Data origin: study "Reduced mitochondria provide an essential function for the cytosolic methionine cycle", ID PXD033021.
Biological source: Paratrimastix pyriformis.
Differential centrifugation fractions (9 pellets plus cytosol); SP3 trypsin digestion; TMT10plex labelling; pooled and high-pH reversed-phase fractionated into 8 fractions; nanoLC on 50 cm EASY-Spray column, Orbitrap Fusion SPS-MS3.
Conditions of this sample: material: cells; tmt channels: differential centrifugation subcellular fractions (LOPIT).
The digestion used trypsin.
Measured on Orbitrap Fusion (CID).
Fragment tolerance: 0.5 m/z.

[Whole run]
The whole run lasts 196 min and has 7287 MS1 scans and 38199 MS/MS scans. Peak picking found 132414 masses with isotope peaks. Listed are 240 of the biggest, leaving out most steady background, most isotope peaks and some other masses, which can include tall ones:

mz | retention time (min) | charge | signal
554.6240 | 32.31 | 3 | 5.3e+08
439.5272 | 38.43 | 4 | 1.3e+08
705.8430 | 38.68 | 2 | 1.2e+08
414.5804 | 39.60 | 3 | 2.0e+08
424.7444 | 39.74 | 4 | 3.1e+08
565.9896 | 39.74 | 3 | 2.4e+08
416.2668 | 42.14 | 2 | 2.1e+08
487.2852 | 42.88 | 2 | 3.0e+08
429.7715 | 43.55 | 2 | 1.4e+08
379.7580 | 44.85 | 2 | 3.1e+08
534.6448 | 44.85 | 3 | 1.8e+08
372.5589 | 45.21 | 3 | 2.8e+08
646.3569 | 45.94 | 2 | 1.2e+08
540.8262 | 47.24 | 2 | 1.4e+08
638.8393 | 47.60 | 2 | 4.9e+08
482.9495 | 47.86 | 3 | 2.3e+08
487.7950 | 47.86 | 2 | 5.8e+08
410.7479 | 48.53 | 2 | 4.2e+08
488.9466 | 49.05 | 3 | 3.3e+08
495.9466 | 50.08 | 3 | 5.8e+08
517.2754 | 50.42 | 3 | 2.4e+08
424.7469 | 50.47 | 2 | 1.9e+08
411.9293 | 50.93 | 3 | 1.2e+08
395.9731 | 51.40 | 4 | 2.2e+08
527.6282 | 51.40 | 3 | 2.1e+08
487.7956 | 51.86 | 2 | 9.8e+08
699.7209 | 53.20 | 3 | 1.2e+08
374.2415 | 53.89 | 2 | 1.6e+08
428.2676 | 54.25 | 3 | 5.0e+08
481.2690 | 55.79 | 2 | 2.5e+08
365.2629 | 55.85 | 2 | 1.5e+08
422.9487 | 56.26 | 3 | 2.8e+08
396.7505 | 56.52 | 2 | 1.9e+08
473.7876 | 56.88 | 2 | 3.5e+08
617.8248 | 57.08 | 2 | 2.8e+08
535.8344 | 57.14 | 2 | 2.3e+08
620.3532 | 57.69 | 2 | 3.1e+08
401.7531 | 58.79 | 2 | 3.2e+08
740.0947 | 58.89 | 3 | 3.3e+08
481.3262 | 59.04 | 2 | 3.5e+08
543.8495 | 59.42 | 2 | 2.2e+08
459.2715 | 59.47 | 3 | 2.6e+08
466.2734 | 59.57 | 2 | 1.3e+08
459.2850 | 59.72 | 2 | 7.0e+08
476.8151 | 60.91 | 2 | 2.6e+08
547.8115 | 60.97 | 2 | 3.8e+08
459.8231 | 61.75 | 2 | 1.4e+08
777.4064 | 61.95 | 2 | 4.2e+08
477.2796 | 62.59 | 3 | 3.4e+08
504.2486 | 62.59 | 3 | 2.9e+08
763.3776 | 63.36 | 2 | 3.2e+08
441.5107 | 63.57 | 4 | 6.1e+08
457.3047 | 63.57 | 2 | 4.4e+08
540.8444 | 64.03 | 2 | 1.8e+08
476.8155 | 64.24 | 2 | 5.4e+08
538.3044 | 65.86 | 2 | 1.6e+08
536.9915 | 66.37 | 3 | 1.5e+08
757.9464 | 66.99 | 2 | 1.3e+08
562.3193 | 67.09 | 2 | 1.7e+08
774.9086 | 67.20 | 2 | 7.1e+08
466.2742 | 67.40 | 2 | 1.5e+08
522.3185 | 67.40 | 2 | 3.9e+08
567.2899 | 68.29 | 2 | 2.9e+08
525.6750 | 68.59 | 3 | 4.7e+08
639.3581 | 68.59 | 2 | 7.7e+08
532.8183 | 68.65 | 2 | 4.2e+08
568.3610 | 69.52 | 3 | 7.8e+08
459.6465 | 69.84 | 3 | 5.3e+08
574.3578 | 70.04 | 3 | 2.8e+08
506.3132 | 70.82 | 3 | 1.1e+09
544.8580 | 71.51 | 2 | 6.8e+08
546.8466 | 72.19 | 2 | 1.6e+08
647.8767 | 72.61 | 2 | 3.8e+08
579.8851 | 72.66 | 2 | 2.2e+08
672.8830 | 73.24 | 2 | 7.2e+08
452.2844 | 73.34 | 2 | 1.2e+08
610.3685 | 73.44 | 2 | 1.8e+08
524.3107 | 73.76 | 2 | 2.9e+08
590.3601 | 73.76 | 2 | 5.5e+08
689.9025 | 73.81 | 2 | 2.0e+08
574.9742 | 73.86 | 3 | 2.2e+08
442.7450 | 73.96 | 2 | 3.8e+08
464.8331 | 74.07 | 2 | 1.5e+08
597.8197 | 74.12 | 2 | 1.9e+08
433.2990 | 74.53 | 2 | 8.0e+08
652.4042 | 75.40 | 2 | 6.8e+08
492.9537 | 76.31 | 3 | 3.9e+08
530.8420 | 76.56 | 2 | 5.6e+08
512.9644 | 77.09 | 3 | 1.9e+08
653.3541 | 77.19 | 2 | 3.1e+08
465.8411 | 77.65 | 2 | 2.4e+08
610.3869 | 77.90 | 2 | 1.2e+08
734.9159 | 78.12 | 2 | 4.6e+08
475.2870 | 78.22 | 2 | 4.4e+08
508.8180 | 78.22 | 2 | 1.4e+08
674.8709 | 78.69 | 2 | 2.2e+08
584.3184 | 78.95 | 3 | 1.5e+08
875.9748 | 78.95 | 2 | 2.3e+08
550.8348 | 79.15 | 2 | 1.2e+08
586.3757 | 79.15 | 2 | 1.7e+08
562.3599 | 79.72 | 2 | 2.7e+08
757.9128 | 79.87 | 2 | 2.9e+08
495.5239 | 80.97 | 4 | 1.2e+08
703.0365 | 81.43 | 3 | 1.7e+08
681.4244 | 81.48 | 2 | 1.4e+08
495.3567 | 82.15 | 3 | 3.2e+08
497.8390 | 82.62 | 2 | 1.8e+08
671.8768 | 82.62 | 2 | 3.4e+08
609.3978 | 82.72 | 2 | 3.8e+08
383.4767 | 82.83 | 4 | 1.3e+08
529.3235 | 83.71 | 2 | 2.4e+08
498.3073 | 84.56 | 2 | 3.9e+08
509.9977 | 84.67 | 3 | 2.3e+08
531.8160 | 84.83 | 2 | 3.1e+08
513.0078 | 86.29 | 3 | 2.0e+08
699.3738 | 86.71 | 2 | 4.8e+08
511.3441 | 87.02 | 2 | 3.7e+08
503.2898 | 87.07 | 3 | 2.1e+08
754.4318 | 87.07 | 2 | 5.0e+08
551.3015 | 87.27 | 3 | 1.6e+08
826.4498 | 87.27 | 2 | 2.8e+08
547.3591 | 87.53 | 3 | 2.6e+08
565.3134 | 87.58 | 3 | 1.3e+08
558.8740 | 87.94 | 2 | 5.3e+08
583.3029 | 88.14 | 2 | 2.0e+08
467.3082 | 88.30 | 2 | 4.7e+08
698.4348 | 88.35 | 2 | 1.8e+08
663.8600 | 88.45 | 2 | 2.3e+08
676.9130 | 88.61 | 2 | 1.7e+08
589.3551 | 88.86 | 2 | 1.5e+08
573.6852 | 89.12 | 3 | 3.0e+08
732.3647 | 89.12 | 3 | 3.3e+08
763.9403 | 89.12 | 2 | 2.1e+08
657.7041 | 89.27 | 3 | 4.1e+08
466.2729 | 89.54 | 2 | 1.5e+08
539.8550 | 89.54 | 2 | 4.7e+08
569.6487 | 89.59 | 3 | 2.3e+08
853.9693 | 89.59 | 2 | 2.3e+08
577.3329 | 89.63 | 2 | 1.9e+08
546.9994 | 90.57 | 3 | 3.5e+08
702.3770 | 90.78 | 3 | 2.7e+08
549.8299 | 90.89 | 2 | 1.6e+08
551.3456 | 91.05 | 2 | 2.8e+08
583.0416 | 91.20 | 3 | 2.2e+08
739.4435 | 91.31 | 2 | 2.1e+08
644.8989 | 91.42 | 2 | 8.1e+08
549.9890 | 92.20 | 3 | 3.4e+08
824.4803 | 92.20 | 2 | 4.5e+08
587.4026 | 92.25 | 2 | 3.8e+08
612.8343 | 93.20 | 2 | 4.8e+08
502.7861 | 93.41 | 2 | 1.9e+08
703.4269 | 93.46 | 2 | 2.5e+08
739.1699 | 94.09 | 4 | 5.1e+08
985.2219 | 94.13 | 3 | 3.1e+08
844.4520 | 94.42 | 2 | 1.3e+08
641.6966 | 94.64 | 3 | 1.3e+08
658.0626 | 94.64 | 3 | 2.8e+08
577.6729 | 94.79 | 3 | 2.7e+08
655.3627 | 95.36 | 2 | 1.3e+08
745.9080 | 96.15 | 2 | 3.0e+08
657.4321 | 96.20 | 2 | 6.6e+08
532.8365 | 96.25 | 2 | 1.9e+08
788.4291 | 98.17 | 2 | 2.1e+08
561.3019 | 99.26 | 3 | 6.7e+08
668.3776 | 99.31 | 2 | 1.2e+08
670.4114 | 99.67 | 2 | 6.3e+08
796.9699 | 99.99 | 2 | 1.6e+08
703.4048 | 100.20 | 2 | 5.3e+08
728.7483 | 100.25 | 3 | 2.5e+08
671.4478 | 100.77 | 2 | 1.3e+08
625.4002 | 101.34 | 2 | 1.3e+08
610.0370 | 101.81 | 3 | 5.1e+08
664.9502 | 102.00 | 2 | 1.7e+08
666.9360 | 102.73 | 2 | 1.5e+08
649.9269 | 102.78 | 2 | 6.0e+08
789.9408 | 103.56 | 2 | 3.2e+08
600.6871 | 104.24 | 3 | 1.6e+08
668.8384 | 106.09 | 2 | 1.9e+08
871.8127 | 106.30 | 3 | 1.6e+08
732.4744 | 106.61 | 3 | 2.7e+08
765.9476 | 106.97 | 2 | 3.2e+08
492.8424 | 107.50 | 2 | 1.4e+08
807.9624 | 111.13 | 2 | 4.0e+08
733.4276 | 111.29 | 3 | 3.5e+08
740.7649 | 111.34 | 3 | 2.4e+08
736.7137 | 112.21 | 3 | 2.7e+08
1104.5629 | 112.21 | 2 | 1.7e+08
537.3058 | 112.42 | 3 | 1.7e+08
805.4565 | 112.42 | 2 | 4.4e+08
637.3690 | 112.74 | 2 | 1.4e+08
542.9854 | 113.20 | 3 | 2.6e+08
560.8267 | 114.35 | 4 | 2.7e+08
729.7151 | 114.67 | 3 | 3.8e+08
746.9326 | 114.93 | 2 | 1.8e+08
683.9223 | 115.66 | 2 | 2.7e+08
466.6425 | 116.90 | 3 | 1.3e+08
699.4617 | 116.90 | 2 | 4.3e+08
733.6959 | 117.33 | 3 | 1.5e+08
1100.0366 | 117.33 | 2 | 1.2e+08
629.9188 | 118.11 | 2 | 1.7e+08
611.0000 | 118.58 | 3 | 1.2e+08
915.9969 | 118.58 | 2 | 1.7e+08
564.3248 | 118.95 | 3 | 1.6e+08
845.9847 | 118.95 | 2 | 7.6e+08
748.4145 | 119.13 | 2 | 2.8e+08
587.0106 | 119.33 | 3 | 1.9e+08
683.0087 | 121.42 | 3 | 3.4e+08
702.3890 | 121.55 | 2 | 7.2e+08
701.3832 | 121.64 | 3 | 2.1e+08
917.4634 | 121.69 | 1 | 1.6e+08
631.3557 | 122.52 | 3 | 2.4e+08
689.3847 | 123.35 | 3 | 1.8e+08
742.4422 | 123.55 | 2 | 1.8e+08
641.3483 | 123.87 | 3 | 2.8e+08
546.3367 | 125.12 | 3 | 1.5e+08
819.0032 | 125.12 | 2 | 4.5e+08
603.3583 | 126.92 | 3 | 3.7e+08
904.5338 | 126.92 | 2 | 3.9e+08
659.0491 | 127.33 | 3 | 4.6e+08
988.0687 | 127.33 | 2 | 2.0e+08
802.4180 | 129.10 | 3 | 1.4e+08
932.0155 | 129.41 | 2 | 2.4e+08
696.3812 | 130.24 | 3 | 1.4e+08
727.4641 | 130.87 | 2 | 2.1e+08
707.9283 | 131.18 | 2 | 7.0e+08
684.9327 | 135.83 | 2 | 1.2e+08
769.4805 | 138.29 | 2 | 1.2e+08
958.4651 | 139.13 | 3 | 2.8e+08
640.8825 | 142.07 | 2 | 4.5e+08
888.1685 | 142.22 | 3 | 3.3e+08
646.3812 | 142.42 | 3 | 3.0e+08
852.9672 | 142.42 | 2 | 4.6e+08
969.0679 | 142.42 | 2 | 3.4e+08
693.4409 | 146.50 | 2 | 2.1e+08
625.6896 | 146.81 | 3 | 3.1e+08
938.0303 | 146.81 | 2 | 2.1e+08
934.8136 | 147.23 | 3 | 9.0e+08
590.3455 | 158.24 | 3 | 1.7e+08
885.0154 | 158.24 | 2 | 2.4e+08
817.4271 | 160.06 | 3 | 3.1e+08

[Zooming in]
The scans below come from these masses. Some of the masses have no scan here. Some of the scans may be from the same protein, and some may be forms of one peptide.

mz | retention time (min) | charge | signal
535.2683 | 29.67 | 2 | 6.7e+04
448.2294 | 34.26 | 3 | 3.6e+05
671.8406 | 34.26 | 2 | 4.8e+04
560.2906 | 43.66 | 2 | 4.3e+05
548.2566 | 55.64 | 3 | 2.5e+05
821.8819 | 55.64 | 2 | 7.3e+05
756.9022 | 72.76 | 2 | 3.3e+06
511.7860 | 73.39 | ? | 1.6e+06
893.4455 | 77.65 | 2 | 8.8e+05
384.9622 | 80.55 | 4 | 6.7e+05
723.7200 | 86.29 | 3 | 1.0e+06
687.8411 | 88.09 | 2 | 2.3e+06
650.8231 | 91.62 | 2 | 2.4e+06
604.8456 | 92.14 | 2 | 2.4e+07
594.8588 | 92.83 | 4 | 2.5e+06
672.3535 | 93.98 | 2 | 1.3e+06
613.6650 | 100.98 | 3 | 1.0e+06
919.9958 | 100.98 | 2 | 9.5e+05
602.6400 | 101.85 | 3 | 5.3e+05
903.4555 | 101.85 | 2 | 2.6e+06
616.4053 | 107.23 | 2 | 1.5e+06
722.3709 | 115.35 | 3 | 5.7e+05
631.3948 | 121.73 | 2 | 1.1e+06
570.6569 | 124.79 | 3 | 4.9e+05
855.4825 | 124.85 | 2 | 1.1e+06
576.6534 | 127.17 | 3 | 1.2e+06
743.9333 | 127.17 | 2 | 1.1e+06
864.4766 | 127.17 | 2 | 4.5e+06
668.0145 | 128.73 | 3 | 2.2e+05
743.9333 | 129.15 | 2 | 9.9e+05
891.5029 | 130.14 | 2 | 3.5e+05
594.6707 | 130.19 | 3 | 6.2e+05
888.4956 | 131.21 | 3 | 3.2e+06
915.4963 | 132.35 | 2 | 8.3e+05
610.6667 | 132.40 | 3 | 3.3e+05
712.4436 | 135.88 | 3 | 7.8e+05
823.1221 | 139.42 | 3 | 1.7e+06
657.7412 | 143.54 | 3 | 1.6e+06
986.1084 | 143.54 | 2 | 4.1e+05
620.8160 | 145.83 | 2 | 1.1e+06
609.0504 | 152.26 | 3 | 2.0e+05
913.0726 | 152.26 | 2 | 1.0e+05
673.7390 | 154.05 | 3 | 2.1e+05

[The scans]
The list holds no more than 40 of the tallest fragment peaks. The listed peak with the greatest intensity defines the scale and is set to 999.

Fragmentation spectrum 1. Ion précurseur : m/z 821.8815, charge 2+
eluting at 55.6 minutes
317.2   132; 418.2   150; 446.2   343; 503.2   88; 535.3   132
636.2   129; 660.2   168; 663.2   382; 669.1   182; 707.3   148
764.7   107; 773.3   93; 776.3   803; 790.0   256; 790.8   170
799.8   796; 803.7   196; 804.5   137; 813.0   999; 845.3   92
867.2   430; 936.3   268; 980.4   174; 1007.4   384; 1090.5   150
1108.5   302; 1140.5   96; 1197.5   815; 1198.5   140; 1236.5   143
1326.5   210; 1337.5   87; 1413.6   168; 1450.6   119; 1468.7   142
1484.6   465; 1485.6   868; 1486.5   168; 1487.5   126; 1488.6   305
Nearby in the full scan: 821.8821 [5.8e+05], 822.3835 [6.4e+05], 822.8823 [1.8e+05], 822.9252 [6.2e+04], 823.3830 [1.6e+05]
Assignments: b1 317.2; a2 418.2; b2 446.2; b3 503.2; y4 535.3; y5 636.2; b4 663.2; y6 707.3; b5 776.3; parent-H2O 2+ 813.0; y7 867.2; b6 936.3; y8 980.4; b7 1007.4; b8-H2O 1090.5; b8 1108.5; y9 1140.5; y10 1197.5; y10 13C 1198.5; b9 1236.5; y11 1326.5; b10 1337.5; b11-H2O 1450.6; b11 1468.7
Candidate peptides: {"[+229.1629]-SEGC[+57.0215]IC[+57.0215]ATQTMR": "confident"}

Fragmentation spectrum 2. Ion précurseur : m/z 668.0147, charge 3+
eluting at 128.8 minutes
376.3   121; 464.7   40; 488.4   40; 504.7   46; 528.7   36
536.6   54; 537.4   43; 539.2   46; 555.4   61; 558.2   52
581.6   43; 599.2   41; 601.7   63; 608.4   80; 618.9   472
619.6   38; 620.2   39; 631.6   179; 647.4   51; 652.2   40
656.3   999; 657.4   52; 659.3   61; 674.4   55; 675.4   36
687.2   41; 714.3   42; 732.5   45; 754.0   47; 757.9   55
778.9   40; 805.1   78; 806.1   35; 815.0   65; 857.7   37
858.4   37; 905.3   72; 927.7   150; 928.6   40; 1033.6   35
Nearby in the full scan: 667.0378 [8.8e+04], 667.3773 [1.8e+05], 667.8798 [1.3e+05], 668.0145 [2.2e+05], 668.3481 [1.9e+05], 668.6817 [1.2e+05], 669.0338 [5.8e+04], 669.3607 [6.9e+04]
Assignments: y4 488.4; b3 558.2; b11 2+ 757.9
Candidate peptides: {"[+229.1629]-AEQPC[+57.0215]LEGTLWEALR": "probable"}

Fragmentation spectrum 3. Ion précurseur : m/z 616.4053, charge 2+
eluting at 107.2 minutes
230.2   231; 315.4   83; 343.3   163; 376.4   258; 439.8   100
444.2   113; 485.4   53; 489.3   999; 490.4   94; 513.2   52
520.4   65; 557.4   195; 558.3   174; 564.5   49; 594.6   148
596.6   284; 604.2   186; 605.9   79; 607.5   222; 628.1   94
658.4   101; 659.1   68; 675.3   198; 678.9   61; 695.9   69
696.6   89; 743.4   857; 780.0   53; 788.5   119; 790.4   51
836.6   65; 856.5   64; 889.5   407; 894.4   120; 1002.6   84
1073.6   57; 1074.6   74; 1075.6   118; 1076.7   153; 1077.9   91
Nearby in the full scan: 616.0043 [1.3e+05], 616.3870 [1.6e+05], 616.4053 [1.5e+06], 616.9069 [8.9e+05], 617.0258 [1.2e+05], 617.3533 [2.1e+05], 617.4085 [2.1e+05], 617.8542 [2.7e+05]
Assignments: a1 315.4; b1 343.3; y1 376.4; b2 444.2; y2 489.3; y2 13C 490.4; b3 557.4; y3 604.2; parent-H2O 2+ 607.5; y4-NH3 658.4; y4 675.3; b5 743.4; y5 788.5; b6 856.5; y6 889.5
Candidate peptides: {"[+229.1629]-ITLADLK[+229.1629]": "confident"}

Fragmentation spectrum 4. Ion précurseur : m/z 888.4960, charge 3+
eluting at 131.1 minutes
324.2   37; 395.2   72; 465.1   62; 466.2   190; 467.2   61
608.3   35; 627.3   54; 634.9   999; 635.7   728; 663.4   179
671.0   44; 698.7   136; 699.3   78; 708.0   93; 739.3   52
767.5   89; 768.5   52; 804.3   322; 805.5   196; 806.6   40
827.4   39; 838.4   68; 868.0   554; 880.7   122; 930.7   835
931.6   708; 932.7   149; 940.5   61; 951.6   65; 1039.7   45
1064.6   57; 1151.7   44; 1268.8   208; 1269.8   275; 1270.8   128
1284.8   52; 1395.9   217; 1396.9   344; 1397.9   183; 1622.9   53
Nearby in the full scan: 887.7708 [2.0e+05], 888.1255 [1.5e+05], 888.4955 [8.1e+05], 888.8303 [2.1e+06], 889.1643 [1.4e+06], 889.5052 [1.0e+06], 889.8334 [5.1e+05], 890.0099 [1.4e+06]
Assignments: y10 2+ 634.9; b11 2+ 698.7; b5 767.5; b5 13C 768.5; y5 804.3; y5 13C 805.5; b6 or b16 2+ 930.7; y10 1268.8; b11 1395.9
Candidate peptides: {"[+229.1629]-TIPLLYPPEAAPPGNVPDESK[+229.1629]": "possible"}

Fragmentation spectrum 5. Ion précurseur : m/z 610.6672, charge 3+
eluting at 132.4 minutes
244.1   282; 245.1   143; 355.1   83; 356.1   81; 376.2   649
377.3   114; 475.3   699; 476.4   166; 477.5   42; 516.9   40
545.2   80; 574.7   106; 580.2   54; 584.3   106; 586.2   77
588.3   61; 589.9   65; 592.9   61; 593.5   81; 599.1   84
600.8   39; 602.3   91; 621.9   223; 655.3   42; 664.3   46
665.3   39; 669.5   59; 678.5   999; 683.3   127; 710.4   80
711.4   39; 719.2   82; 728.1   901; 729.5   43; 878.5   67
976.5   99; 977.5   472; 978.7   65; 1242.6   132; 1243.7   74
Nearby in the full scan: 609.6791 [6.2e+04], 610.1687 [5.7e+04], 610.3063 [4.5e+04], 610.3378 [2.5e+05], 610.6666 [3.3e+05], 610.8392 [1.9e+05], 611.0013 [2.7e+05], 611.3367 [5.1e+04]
Assignments: y1 376.2; y1 13C 377.3; y2 475.3; y2 13C 476.4; b2-H2O 545.2; b8-H2O 2+ 584.3; y3 588.3; b8 2+ 593.5; b9 2+ 621.9; b10-H2O 2+ 669.5; b10 2+ 678.5; b3 710.4; b3 13C 711.4; b11 2+ 728.1; y7 976.5; b9 1242.6; b9 13C 1243.7
Candidate peptides: {"[+229.1629]-WFFSGSEDGLVK[+229.1629]": "probable"}

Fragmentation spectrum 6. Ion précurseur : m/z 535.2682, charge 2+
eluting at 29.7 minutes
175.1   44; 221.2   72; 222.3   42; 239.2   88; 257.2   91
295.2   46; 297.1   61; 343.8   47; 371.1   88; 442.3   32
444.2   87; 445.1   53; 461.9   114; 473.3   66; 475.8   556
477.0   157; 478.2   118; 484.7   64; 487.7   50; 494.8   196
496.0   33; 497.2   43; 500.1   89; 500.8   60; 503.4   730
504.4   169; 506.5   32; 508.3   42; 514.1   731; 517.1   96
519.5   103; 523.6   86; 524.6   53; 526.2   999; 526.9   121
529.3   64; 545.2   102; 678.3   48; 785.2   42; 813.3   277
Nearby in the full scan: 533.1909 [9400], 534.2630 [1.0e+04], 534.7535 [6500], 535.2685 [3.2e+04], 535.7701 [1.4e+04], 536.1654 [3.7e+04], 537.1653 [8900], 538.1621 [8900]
Assignments: none
Candidate peptides: no confident match

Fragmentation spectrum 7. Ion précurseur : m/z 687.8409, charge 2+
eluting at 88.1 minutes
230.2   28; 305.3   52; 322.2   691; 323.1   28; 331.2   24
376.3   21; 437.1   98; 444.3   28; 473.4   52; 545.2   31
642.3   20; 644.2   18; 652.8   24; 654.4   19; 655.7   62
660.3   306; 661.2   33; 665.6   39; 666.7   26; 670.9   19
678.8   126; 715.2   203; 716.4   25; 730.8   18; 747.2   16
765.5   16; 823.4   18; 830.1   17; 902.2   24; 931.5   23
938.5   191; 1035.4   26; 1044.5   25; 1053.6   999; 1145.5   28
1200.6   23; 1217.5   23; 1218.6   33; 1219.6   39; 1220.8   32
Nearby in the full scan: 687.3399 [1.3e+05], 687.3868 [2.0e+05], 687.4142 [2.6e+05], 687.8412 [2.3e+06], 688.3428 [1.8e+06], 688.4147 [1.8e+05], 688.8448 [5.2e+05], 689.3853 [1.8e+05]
Assignments: y2-NH3 305.3; y2 322.2; b1 331.2; y3 437.1; b2 444.3; b3 545.2; b4-H2O 642.3; b4 660.3; b4 13C 661.2; parent-H2O 2+ 678.8; y5 715.2; b5 823.4; y7 931.5; b6 938.5; b7-H2O 1035.4; y8 1044.5; b7 1053.6; b8 1200.6
Candidate peptides: {"[+229.1629]-TLTDYDDFR": "confident"}

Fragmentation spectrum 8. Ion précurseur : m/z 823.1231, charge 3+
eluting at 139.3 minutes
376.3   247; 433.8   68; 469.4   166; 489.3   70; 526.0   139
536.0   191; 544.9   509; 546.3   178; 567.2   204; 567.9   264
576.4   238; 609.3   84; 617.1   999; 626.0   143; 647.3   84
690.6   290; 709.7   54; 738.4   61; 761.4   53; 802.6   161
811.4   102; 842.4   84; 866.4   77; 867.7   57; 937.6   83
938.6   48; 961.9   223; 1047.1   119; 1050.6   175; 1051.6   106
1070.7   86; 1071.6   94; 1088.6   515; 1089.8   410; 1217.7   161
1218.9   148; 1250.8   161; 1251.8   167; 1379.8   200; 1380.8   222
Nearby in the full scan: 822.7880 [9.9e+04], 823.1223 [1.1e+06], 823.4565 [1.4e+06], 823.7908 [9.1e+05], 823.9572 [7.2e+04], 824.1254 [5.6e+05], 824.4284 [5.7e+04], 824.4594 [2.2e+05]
Assignments: y1 376.3; b5 2+ 433.8; b6 2+ 469.4; y2 489.3; b7 2+ 526.0; y8 2+ 544.9; y3 546.3; b8 2+ 576.4; y9 2+ 609.3; b9-H2O 2+ 617.1; b9 2+ 626.0; y4 647.3; b10 2+ 690.6; y11 2+ 709.7; b4 738.4; y5 761.4; b5 866.4; b6 937.6; b6 13C 938.6; b15 2+ 961.9; b7 1050.6; b7 13C 1051.6; y8-H2O 1070.7; y8-NH3 1071.6; y8 1088.6; y8 13C 1089.8; y9 1217.7; y9 13C 1218.9; b9 1250.8; b10 1379.8
Candidate peptides: {"[+229.1629]-DFFVQALTVEPETNTGIK[+229.1629]": "confident"}

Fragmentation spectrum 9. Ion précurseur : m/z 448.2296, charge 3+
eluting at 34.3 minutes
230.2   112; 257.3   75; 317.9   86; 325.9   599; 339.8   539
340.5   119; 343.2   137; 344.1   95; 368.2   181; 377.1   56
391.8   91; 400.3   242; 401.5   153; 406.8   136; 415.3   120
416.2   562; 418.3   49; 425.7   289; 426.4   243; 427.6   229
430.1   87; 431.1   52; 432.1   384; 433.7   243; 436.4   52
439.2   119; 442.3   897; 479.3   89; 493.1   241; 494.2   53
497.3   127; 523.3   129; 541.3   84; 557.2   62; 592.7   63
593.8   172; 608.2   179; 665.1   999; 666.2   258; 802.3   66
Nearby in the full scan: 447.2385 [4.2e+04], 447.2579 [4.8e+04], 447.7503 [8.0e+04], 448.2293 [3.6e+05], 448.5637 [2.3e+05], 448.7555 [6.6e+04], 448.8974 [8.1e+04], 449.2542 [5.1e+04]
Assignments: b4 2+ 339.8; b1 343.2; b5 2+ 368.2; y7 2+ 401.5; a2 416.2; b6 2+ 425.7; parent-H2O 3+ 442.3; y4 493.1; y4 13C 494.2; b3-H2O 523.3; b3 541.3; y5 608.2; y6 665.1; y6 13C 666.2; y7 802.3
Candidate peptides: {"[+229.1629]-LTPHGDTC[+57.0215]GR": "confident"}

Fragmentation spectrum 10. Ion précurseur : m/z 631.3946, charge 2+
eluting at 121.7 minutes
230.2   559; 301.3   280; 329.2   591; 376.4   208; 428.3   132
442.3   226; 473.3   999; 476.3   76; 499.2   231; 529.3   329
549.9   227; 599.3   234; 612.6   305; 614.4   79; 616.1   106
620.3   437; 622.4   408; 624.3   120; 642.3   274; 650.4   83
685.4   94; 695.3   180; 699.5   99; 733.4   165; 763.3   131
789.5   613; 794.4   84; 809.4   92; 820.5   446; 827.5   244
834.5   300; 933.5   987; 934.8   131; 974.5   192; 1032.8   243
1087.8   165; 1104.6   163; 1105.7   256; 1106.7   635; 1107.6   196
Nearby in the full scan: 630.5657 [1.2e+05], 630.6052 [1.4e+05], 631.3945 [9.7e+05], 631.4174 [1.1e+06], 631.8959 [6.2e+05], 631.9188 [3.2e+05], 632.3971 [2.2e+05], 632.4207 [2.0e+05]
Assignments: a1 301.3; b1 329.2; b2 428.3; b3 499.2; b4 612.6; parent-H2O 2+ 622.4; y5 650.4; b5 699.5; y6 763.3; b6-H2O 809.4; b6 827.5; y7 834.5; y8 933.5; b7 974.5; b8 1087.8
Candidate peptides: {"[+229.1629]-VVALSQFLR": "confident"}

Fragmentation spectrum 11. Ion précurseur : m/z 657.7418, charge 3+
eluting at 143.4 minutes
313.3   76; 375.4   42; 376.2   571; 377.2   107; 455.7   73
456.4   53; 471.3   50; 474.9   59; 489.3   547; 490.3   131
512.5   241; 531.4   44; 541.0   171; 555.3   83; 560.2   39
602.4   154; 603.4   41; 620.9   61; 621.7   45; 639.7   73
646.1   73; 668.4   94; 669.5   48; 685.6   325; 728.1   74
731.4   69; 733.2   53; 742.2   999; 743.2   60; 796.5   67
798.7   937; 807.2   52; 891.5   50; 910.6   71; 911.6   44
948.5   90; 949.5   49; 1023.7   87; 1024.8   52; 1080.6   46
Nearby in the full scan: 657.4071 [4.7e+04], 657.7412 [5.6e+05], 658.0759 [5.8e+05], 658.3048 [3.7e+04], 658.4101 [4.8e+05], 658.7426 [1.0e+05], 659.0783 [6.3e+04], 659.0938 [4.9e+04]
Assignments: y1 376.2; y1 13C 377.2; b8 2+ 455.7; y2-H2O 471.3; y6 2+ 474.9; y2 489.3; y2 13C 490.3; b9 2+ 512.5; y7 2+ 531.4; b10 2+ 541.0; b3 555.3; y3 602.4; y3 13C 603.4; b11 2+ 620.9; b4 668.4; b4 13C 669.5; b12 2+ 685.6; y4 731.4; b13 2+ 742.2; b6 796.5; b14 2+ 798.7; y5 891.5; b8 910.6; b8 13C 911.6; y6 948.5; y6 13C 949.5; b9 1023.7; b9 13C 1024.8; b10 1080.6
Candidate peptides: {"[+229.1629]-ILVIGAGGLGC[+57.0215]EILK[+229.1629]": "confident"}

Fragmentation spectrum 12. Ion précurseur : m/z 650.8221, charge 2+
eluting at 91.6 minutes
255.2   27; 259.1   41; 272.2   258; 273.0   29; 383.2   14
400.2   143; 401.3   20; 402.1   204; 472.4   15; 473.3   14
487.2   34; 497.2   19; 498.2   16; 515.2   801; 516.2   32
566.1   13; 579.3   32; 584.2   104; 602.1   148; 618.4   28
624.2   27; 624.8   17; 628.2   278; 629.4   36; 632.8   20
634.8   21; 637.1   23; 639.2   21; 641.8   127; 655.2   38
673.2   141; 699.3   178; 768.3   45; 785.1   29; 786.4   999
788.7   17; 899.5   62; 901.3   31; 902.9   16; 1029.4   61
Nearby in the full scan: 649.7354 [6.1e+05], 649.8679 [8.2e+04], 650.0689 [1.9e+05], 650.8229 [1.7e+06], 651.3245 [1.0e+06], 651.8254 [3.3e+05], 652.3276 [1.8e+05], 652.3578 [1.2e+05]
Assignments: y2 272.2; b2 273.0; y3 400.2; y3 13C 401.3; b3 402.1; a4 487.2; y4 or b4 515.2; y10 2+ 579.3; b5-H2O 584.2; b5 602.1; y5 628.2; y5 13C 629.4; parent-H2O 2+ 641.8; b6-H2O 655.2; b6 673.2; y6 699.3; y7 786.4; y8 899.5; b8 901.3; b9 1029.4
Candidate peptides: {"[+42.0106]-TEEISAIDQPR": "confident"}

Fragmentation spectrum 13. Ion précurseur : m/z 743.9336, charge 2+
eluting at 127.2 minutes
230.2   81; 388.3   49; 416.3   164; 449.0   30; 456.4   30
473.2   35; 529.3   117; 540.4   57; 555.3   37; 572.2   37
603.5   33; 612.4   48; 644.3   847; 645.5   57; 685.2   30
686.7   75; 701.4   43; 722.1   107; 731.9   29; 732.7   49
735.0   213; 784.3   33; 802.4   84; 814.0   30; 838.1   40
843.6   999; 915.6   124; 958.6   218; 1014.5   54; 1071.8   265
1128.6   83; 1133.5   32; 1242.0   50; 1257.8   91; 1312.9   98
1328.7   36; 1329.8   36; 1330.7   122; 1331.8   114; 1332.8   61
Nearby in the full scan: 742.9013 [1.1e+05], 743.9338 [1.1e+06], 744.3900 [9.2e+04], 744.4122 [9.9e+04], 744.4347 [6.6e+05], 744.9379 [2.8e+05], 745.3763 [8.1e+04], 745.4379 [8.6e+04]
Assignments: a1 388.3; b1 416.3; y4-NH3 456.4; y4 473.2; b2 529.3; y5-NH3 555.3; y5 572.2; b3 644.3; b3 13C 645.5; b4 701.4; parent-H2O 2+ 735.0; b5 802.4; y8 843.6; b6 915.6; y9 958.6; b7 1014.5; y10 1071.8; b8 1128.6; b9 1242.0; b10 1312.9
Candidate peptides: {"[+229.1629]-WLN[+0.9840]GTLVNIAR": "confident"}

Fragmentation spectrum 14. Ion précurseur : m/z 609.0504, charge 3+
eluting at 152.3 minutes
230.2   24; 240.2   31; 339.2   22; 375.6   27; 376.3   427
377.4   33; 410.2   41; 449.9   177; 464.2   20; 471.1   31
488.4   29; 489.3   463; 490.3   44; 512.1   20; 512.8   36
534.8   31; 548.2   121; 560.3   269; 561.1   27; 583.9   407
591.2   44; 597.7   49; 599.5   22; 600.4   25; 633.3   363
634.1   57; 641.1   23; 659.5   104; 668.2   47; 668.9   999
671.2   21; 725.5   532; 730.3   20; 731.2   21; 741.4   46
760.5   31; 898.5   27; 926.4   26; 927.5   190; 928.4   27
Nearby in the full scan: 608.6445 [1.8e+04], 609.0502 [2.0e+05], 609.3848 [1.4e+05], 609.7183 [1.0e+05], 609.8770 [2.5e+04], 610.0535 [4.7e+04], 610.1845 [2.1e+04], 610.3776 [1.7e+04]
Assignments: y1 376.3; y1 13C 377.4; y7 2+ 449.9; y2 489.3; y2 13C 490.3; b7 2+ 512.8; b8 2+ 548.2; y3 560.3; b9 2+ 583.9; y9 2+ 599.5; b10 2+ 633.3; y4 659.5; b11 2+ 668.9; b12 2+ 725.5; b5 741.4; y7 898.5; b6 927.5; b6 13C 928.4
Candidate peptides: {"[+229.1629]-VLADIWPAAVAIK[+229.1629]": "confident"}

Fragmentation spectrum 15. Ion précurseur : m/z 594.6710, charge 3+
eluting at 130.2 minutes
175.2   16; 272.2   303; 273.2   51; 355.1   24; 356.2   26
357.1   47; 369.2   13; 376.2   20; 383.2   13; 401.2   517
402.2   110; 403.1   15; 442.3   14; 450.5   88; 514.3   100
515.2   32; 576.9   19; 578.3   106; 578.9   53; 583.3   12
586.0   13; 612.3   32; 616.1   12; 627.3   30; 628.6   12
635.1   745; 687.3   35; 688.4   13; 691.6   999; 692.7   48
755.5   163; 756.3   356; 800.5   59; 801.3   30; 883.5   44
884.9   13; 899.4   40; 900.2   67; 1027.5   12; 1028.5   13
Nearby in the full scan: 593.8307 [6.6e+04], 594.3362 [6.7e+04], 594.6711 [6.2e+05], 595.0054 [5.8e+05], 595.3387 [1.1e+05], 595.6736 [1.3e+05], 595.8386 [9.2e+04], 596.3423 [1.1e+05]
Assignments: y2 272.2; y3 401.2; b7 2+ 450.5; y4 514.3; y4 13C 515.2; b9 2+ 578.3; y5 627.3; b10 2+ 635.1; b5 687.3; b5 13C 688.4; b11 2+ 691.6; y6 755.5; b12 2+ 756.3; b6 800.5; b6 13C 801.3; y7 883.5; b7 899.4; b8 1027.5
Candidate peptides: {"[+229.1629]-EADAALVQQLLEPR": "confident"}

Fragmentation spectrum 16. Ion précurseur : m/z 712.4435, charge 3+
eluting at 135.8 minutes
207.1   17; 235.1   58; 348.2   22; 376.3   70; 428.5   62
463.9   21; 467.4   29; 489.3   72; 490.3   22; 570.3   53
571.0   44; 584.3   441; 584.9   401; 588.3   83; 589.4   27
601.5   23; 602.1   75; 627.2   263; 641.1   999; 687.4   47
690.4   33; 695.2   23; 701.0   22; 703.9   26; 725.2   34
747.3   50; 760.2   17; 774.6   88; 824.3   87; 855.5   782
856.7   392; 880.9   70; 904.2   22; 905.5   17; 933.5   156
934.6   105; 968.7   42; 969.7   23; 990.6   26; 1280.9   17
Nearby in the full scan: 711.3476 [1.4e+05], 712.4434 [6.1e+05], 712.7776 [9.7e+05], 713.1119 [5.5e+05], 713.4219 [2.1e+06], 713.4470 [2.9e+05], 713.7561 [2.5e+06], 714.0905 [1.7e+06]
Assignments: y1 376.3; y10 3+ 463.9; y2 489.3; y2 13C 490.3; b8 2+ 584.3; y3 588.3; y3 13C 589.4; y9 2+ 602.1; b9 2+ 641.1; y4 687.4; b4 690.4; b5 747.3; b12 2+ 774.6; b13 2+ 824.3; y6 855.5; y14 2+ 904.2; b6 933.5; b6 13C 934.6; y7 968.7; y7 13C 969.7
Candidate peptides: {"[+229.1629]-VVYVGWPHLPAVVLK[+229.1629]": "confident"}

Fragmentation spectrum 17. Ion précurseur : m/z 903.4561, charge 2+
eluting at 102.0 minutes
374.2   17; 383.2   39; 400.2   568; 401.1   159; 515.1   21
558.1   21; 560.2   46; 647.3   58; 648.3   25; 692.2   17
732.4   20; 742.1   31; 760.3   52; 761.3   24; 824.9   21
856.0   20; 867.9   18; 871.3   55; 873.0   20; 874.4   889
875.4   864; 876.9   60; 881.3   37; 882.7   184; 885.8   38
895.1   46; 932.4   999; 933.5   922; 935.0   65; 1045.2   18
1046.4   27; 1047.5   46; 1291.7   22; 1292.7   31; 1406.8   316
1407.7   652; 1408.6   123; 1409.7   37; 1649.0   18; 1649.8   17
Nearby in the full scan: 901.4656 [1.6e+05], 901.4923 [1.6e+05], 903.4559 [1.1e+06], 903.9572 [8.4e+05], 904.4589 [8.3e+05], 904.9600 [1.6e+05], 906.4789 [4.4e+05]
Assignments: b2 374.2; y3-NH3 383.2; y3 400.2; y3 13C 401.1; y4 515.1; b3 560.2; b4 647.3; b4 13C 648.3; a5 732.4; y7 874.4; b7 932.4; y9 1046.4; b10 1291.7; b11 1406.8
Candidate peptides: {"[+229.1629]-GSWSIGDPYVDPQR": "confident"}

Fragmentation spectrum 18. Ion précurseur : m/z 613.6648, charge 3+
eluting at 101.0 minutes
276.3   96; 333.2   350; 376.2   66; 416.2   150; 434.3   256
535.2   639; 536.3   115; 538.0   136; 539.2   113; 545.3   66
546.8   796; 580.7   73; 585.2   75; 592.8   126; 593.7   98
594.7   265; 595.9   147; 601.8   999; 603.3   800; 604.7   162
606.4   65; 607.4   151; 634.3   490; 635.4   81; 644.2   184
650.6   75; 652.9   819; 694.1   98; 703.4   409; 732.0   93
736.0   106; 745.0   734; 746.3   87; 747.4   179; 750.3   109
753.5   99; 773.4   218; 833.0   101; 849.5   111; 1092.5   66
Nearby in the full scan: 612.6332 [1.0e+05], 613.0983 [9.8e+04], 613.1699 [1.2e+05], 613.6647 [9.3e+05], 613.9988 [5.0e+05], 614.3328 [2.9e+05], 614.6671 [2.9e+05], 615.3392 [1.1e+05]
Assignments: y3 333.2; y4-H2O 416.2; y4 434.3; y5 535.2; y5 13C 536.3; b8-H2O 2+ 538.0; y10 2+ 545.3; b8 2+ 546.8; b9 2+ 603.3; y6 634.3; y6 13C 635.4; b10 2+ 652.9; b11 2+ 703.4; y14 2+ 732.0; b12-H2O 2+ 745.0; y7 747.4; b5 750.3; b13-H2O 2+ 773.4; b14 2+ 833.0; b6 849.5; b8 1092.5
Candidate peptides: {"[+229.1629]-FNTGTVNELVTTGTR": "confident"}

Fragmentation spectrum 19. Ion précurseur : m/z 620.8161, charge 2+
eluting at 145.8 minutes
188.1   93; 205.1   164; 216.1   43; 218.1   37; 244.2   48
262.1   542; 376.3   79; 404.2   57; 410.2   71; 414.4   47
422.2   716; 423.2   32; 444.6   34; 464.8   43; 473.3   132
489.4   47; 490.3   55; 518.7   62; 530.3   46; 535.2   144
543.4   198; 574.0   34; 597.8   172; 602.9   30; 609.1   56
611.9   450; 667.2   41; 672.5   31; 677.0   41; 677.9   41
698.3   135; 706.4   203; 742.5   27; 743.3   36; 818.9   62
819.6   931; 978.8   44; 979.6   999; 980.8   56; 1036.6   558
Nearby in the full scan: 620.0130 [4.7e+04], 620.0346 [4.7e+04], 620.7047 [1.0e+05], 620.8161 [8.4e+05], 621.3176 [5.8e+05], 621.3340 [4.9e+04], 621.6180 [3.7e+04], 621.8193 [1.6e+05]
Assignments: y1-NH3 188.1; y1 205.1; y2-H2O 244.2; y2 262.1; y3-H2O 404.2; b2 414.4; y3 422.2; y3 13C 423.2; y4 535.2; b3 543.4; parent-H2O 2+ 611.9; y5 698.3; b4 706.4; b5 819.6; b6 979.6; b7 1036.6
Candidate peptides: {"[+229.1629]-ALEYLC[+57.0215]GW": "confident"}

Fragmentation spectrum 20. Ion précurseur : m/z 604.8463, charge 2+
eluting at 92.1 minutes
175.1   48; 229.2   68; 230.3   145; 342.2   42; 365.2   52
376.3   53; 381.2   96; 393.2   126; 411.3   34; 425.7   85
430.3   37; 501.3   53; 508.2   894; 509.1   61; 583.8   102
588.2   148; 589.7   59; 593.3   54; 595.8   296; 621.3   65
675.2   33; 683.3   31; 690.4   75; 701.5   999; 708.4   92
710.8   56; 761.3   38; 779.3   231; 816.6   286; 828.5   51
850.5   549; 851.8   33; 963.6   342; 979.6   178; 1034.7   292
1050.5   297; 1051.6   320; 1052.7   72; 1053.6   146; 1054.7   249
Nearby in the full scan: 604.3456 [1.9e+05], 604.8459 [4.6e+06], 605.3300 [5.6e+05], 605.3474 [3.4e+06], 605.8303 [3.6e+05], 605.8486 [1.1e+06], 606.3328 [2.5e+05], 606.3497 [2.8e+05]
Assignments: y1 175.1; y2-NH3 229.2; a1 365.2; b1 393.2; y4 430.3; y5 501.3; b2 508.2; b2 13C 509.1; y6 588.2; a3 593.3; parent-H2O 2+ 595.8; b3 621.3; y7-H2O 683.3; b4-H2O 690.4; y7 701.5; b4 708.4; b5-H2O 761.3; b5 779.3; y8 816.6; b6 850.5; b7 963.6; b8 1034.7
Candidate peptides: {"[+229.1629]-YDLSAALAR": "confident"}

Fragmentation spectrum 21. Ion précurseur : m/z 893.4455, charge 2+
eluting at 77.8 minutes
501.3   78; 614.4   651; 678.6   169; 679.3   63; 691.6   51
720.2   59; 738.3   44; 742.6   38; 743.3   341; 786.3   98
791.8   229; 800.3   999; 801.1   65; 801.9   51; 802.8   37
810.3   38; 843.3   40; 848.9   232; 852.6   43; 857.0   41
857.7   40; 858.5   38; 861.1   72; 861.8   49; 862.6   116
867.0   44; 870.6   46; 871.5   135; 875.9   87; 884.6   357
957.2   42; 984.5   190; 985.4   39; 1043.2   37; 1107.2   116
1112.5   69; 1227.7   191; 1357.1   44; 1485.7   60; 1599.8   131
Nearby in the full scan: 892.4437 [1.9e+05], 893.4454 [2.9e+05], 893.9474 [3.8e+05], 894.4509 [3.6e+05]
Assignments: b2 501.3; b3 614.4; b4 743.3; b5 800.3; b13 2+ 848.9; b6 871.5; parent-H2O 2+ 884.6; b7 984.5; b7 13C 985.4; b8 1112.5; b9 1227.7; b11 1485.7; b12 1599.8
Candidate peptides: {"[+229.1629]-RDIEGAIQDEENPA": "confident"}

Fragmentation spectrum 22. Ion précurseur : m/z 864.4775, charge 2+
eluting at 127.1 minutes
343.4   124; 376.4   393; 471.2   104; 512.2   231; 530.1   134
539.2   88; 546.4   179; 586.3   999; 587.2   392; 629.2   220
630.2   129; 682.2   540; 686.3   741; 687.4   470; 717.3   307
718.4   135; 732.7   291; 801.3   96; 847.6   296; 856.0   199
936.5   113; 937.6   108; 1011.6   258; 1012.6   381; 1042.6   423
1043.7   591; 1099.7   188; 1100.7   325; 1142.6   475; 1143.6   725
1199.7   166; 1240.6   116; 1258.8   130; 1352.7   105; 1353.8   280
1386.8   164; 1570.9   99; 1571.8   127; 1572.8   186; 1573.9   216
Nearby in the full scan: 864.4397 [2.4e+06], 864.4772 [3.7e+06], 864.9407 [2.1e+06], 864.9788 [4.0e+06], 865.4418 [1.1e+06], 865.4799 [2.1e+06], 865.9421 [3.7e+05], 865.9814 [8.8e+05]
Assignments: b1 343.4; y1 376.4; b2 471.2; y2 539.2; b3 586.3; b3 13C 587.2; y8 2+ 629.2; y3 686.3; b4 717.3; b4 13C 718.4; y4 801.3; y6 1011.6; b7 1042.6; y7 1142.6; y8-NH3 1240.6; b9 1352.7
Candidate peptides: {"[+229.1629]-IQDMPLDFYK[+229.1629]": "confident"}

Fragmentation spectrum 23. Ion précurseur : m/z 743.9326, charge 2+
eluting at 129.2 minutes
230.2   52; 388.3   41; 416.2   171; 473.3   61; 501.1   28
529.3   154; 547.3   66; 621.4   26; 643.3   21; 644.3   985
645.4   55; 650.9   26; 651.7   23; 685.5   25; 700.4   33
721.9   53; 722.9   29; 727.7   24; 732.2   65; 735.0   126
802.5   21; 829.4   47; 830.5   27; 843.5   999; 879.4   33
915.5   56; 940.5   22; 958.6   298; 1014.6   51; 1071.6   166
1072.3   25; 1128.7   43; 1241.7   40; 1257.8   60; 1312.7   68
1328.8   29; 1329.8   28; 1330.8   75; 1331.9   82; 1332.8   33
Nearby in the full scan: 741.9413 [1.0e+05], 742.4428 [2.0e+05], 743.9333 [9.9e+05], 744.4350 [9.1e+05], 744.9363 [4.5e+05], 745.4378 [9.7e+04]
The same precursor as scan 13, but 2 min later. Recurring here: that scan's b7, b8, b9, b10, y4, y8, y9 and y10.
Assignments: a1 388.3; b1 416.2; y4 473.3; b2 529.3; b3 644.3; b3 13C 645.4; y6 685.5; parent-H2O 2+ 735.0; b5 802.5; y8 843.5; b6 915.5; y9-H2O 940.5; y9 958.6; b7 1014.6; y10 1071.6; b8 1128.7; b9 1241.7; b10 1312.7
Candidate peptides: {"[+229.1629]-WLN[+0.9840]GTLVNIAR": "confident"}

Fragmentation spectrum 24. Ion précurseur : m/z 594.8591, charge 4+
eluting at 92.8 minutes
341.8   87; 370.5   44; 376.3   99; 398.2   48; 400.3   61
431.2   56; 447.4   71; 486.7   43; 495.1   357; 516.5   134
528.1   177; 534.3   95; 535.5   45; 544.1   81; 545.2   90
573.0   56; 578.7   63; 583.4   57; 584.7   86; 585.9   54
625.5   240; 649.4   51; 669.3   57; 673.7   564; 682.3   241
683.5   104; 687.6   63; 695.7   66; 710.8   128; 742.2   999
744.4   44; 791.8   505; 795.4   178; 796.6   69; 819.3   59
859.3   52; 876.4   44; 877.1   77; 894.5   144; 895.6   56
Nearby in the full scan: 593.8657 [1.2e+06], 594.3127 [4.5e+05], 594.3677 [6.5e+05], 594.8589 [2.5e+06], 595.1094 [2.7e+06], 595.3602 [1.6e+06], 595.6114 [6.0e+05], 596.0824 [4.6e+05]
Assignments: none
Candidate peptides: no peptide assigned

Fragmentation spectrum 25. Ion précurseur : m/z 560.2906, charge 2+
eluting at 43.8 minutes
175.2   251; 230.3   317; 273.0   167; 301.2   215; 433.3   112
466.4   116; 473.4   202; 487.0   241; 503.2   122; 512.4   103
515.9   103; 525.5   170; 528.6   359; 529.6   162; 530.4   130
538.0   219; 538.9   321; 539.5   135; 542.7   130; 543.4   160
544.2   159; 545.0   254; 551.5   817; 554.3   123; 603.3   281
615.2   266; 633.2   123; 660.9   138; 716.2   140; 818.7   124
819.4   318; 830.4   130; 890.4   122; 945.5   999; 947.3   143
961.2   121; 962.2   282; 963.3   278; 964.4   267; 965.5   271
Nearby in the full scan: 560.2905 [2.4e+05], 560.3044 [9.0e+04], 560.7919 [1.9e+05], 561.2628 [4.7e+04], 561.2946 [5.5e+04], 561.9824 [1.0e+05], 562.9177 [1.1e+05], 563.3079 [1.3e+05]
Assignments: y1 175.2; y2-NH3 or a1 273.0; b1 301.2; parent-H2O 2+ 551.5; b3 615.2; y5 633.2; b4 716.2; y6 819.4; b5 830.4; b6 945.5
Candidate peptides: {"[+229.1629]-AWQTNDR": "probable"}

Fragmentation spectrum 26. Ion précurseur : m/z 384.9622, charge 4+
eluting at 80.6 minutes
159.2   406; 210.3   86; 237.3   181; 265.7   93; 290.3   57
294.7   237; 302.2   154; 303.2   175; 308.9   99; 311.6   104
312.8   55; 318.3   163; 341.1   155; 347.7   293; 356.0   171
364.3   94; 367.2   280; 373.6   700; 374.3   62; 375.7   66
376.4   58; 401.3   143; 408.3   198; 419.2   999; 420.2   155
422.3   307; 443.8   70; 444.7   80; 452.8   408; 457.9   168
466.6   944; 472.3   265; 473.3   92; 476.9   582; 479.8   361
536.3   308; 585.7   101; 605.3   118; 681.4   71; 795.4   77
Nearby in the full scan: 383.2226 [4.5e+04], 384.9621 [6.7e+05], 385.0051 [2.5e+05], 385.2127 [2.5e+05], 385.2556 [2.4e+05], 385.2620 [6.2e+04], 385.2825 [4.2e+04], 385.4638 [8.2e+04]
Assignments: imm W 159.2; y3 2+ 210.3; b3 2+ 290.3; y4 2+ 303.2; b4 2+ 347.7; b1 367.2; b7 3+ 373.6; y3-H2O 401.3; y3 419.2; y3 13C 420.2; y6 2+ 422.3; b6-H2O 2+ 457.9; b6 2+ 466.6; y7 2+ 479.8; y8 2+ 536.3; y9 2+ 585.7; y4 605.3; b5 795.4
Candidate peptides: {"[+229.1629]-HVLDTHWPFR": "confident"}

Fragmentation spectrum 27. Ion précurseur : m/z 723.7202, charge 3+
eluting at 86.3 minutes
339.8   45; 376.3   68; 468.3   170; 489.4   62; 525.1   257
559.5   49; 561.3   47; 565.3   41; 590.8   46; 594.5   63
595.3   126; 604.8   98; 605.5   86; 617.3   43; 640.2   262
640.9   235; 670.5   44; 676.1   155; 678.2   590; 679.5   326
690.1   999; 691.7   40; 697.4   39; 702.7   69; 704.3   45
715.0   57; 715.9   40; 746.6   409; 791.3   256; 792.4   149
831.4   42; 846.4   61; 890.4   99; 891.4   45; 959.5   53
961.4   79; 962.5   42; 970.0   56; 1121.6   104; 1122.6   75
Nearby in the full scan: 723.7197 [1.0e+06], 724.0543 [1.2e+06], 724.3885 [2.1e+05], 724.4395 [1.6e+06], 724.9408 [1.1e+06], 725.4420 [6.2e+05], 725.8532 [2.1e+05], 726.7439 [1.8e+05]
Assignments: y6 2+ 339.8; b6 2+ 468.3; b7 2+ 525.1; y10 2+ 561.3; b3 565.3; b8 2+ 604.8; b9 2+ 640.2; y6 678.2; b10 2+ 690.1; b11 2+ 746.6; y7 791.3; y7 13C 792.4; y8 890.4; y8 13C 891.4; y9 961.4; y9 13C 962.5; y10 1121.6; y10 13C 1122.6
Candidate peptides: {"[+229.1629]-HVVNQQLC[+57.0215]AVLPEGYGR": "confident"}

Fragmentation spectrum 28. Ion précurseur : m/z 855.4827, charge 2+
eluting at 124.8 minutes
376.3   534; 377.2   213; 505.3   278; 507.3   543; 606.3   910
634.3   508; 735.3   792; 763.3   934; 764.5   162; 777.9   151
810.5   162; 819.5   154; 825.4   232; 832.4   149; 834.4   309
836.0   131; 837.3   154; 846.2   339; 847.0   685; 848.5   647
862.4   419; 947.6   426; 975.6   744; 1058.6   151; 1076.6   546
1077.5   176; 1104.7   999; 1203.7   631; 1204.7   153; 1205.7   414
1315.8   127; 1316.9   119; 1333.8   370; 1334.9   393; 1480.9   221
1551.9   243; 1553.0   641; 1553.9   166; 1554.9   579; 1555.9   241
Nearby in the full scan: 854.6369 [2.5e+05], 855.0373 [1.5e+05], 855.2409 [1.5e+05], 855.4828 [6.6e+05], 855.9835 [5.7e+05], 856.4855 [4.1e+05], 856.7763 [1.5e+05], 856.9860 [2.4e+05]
Assignments: y1 376.3; b2 505.3; y2 507.3; y3 or a3 606.3; b3 634.3; y4 735.3; b4 763.3; parent-H2O 2+ 846.2; y5 848.5; b5 862.4; y6 947.6; b6 975.6; y7-H2O 1058.6; y7 1076.6; y7 13C 1077.5; b7 1104.7; b8 1203.7; b8 13C 1204.7; y8 1205.7; y9-H2O 1315.8; y9-H2O 13C 1316.9; y9 1333.8; b9 1334.9
Candidate peptides: {"[+229.1629]-FQEEVLEVMK[+229.1629]": "confident"}

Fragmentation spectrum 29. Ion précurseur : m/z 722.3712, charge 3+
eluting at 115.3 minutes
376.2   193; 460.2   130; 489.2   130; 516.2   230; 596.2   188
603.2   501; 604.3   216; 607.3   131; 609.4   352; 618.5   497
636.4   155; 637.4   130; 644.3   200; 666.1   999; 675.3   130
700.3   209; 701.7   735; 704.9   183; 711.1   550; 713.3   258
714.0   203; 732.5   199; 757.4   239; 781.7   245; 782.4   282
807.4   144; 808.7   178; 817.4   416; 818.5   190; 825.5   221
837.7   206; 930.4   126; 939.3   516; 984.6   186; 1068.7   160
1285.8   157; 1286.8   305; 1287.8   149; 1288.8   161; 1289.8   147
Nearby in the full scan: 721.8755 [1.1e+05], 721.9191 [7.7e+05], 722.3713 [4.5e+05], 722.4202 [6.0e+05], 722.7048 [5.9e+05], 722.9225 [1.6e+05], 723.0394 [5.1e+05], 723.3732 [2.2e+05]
Assignments: y4 516.2; y5 603.2; y5 13C 604.3; b9-H2O 2+ 609.4; b9 2+ 618.5; b4 644.3; b10-H2O 2+ 666.1; b10 2+ 675.3; y12 2+ 704.9; b11 2+ 732.5; b5 757.4; b12 2+ 781.7; y7 817.4; y7 13C 818.5; b13 2+ 825.5; y8 930.4; b15 2+ 939.3
Candidate peptides: {"[+229.1629]-TVDVIDM[+15.9949]DTIDVSNLNR": "probable"}

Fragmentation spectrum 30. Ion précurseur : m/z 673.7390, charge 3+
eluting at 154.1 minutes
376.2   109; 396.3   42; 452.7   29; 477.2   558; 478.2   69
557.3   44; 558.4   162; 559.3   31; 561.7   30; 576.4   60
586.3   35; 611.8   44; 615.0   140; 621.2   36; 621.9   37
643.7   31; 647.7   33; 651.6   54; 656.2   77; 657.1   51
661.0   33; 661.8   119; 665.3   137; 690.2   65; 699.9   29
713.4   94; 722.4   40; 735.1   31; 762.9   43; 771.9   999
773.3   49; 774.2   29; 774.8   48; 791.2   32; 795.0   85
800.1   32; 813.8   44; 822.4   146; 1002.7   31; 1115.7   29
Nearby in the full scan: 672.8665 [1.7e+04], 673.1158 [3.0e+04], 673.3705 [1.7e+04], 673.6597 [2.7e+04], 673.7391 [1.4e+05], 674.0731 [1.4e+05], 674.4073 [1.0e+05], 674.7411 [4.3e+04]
Assignments: y1 376.2; y5 2+ 396.3; y2 477.2; y2 13C 478.2; b8 2+ or y3-H2O 558.4; y3 576.4; b9 2+ 615.0; b10 2+ 665.3; b11-H2O 2+ or a5 713.4; b11 2+ 722.4; b12 2+ 771.9; b13 2+ 822.4; b7 1002.7; b8 1115.7
Candidate peptides: {"[+229.1629]-LGNNLFNILTNVTK[+229.1629]": "confident"}

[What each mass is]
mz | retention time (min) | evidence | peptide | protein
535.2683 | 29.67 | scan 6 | unlabelled | -
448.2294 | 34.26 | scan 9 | [+229.1629]-LTPHGDTC[+57.0215]GR | Uncharacterized protein (A0ABQ8USQ5)
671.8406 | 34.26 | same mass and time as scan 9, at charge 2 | [+229.1629]-LTPHGDTC[+57.0215]GR | Uncharacterized protein (A0ABQ8USQ5)
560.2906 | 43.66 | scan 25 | [+229.1629]-AWQTNDR | Serine/threonine-protein kinase TOR (A0ABQ8USE4)
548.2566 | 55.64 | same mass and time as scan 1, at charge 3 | [+229.1629]-SEGC[+57.0215]IC[+57.0215]ATQTMR | Uncharacterized protein (A0ABQ8USQ5)
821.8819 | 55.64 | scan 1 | [+229.1629]-SEGC[+57.0215]IC[+57.0215]ATQTMR | Uncharacterized protein (A0ABQ8USQ5)
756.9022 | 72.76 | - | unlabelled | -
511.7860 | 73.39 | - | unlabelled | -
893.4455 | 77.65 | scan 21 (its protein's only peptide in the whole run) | [+229.1629]-RDIEGAIQDEENPA | Uncharacterized protein (A0ABQ8U9L5) (rests on one peptide)
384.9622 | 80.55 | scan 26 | [+229.1629]-HVLDTHWPFR | Cilia- and flagella-associated protein 251 (A0ABQ8U6I6)
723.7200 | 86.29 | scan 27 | [+229.1629]-HVVNQQLC[+57.0215]AVLPEGYGR | Serine/threonine-protein kinase TOR (A0ABQ8USE4)
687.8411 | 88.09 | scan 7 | [+229.1629]-TLTDYDDFR | Uncharacterized protein (A0ABQ8UI33)
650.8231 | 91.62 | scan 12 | [+42.0106]-TEEISAIDQPR | NEDD8-activating enzyme E1 catalytic subunit (A0ABQ8U9H5)
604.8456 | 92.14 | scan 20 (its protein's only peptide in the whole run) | [+229.1629]-YDLSAALAR | RNase Bm2 (A0ABQ8U9M7) (rests on one peptide)
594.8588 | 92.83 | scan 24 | unlabelled | -
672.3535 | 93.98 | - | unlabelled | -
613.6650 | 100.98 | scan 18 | [+229.1629]-FNTGTVNELVTTGTR | Cilia- and flagella-associated protein 251 (A0ABQ8U6I6)
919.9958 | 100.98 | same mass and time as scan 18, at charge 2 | [+229.1629]-FNTGTVNELVTTGTR | Cilia- and flagella-associated protein 251 (A0ABQ8U6I6)
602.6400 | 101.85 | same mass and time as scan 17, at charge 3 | [+229.1629]-GSWSIGDPYVDPQR | Uncharacterized protein (A0ABQ8USQ5)
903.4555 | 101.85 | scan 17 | [+229.1629]-GSWSIGDPYVDPQR | Uncharacterized protein (A0ABQ8USQ5)
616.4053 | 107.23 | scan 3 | [+229.1629]-ITLADLK[+229.1629] | Serine/threonine protein phosphatase 2A regulatory subunit B''beta (A0ABQ8UUH0)
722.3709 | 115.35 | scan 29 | [+229.1629]-TVDVIDM[+15.9949]DTIDVSNLNR | NEDD8-activating enzyme E1 catalytic subunit (A0ABQ8U9H5)
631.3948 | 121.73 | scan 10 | [+229.1629]-VVALSQFLR | E3 ubiquitin-protein ligase (A0ABQ8UQ38)
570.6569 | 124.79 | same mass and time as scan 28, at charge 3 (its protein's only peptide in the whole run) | [+229.1629]-FQEEVLEVMK[+229.1629] | Dynein light chain (A0ABQ8UIR2) (rests on one peptide)
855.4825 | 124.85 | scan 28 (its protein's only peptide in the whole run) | [+229.1629]-FQEEVLEVMK[+229.1629] | Dynein light chain (A0ABQ8UIR2) (rests on one peptide)
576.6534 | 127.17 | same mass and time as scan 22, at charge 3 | [+229.1629]-IQDMPLDFYK[+229.1629] | NEDD8-activating enzyme E1 catalytic subunit (A0ABQ8U9H5)
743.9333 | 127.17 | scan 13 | [+229.1629]-WLN[+0.9840]GTLVNIAR | NEDD8-activating enzyme E1 catalytic subunit (A0ABQ8U9H5)
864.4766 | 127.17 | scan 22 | [+229.1629]-IQDMPLDFYK[+229.1629] | NEDD8-activating enzyme E1 catalytic subunit (A0ABQ8U9H5)
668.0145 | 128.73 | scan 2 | [+229.1629]-AEQPC[+57.0215]LEGTLWEALR | E3 ubiquitin-protein ligase (A0ABQ8UQ38)
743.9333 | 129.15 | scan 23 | [+229.1629]-WLN[+0.9840]GTLVNIAR | NEDD8-activating enzyme E1 catalytic subunit (A0ABQ8U9H5)
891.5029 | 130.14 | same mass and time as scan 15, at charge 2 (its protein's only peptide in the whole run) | [+229.1629]-EADAALVQQLLEPR | Uncharacterized protein (A0ABQ8UWL0) (rests on one peptide)
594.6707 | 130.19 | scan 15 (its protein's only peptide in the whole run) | [+229.1629]-EADAALVQQLLEPR | Uncharacterized protein (A0ABQ8UWL0) (rests on one peptide)
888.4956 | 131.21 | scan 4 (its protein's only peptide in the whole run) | [+229.1629]-TIPLLYPPEAAPPGNVPDESK[+229.1629] (uncertain) | G domain-containing protein (A0ABQ8UT84), if the peptide is right (rests on one peptide)
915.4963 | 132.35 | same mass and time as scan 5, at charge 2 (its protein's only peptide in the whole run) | [+229.1629]-WFFSGSEDGLVK[+229.1629] | Target of rapamycin complex subunit LST8 (A0ABQ8UTC4) (rests on one peptide)
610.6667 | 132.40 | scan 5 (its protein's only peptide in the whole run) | [+229.1629]-WFFSGSEDGLVK[+229.1629] | Target of rapamycin complex subunit LST8 (A0ABQ8UTC4) (rests on one peptide)
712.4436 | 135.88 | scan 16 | [+229.1629]-VVYVGWPHLPAVVLK[+229.1629] | Uncharacterized protein (A0ABQ8UI33)
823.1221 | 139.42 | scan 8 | [+229.1629]-DFFVQALTVEPETNTGIK[+229.1629] | Vacuolar protein sorting 26 (Vps26) (A0ABQ8U997)
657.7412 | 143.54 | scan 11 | [+229.1629]-ILVIGAGGLGC[+57.0215]EILK[+229.1629] | NEDD8-activating enzyme E1 catalytic subunit (A0ABQ8U9H5)
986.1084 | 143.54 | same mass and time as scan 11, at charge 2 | [+229.1629]-ILVIGAGGLGC[+57.0215]EILK[+229.1629] | NEDD8-activating enzyme E1 catalytic subunit (A0ABQ8U9H5)
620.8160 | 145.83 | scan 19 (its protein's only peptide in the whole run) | [+229.1629]-ALEYLC[+57.0215]GW | Nuclear pore complex protein Nup53 (A0ABQ8UN55) (rests on one peptide)
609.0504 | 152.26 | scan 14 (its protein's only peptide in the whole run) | [+229.1629]-VLADIWPAAVAIK[+229.1629] | Uncharacterized protein (A0ABQ8UCE4) (rests on one peptide)
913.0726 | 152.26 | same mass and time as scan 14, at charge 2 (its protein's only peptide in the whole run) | [+229.1629]-VLADIWPAAVAIK[+229.1629] | Uncharacterized protein (A0ABQ8UCE4) (rests on one peptide)
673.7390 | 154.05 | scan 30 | [+229.1629]-LGNNLFNILTNVTK[+229.1629] | Serine/threonine protein phosphatase 2A regulatory subunit B''beta (A0ABQ8UUH0)

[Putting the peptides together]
- Scans 1, 9 and 17: 3 peptides of Uncharacterized protein (PAPYR_3403, A0ABQ8USQ5). These scans cover residues 153-166, 173-182 and 193-204 of its 218 residues.
- Scans 2 and 10: 2 peptides of E3 ubiquitin-protein ligase (PAPYR_2311, A0ABQ8UQ38). These scans cover residues 2104-2118 and 2259-2267 of its 2555 residues.
- Scans 3 and 30: 2 peptides of Serine/threonine protein phosphatase 2A regulatory subunit B''beta (PAPYR_1160, A0ABQ8UUH0). These scans cover residues 172-178 and 182-195 of its 258 residues.
- Scans 7 and 16: 2 peptides of Uncharacterized protein (PAPYR_5158, A0ABQ8UI33). These scans cover residues 57-71 and 282-290 of its 492 residues.
- Scans 11, 12, 13, 22, 23 and 29: 5 peptides of NEDD8-activating enzyme E1 catalytic subunit (PAPYR_10570, A0ABQ8U9H5). These scans cover residues 2-12, 46-60, 69-85, 122-131 and 148-158 of its 426 residues.
- Scans 18 and 26: 2 peptides of Cilia- and flagella-associated protein 251 (PAPYR_10150, A0ABQ8U6I6). These scans cover residues 223-237 and 567-576 of its 667 residues.
- Scans 25 and 27: 2 peptides of Serine/threonine-protein kinase TOR (PAPYR_2437, A0ABQ8USE4). These scans cover residues 1336-1342 and 1670-1686 of its 2046 residues.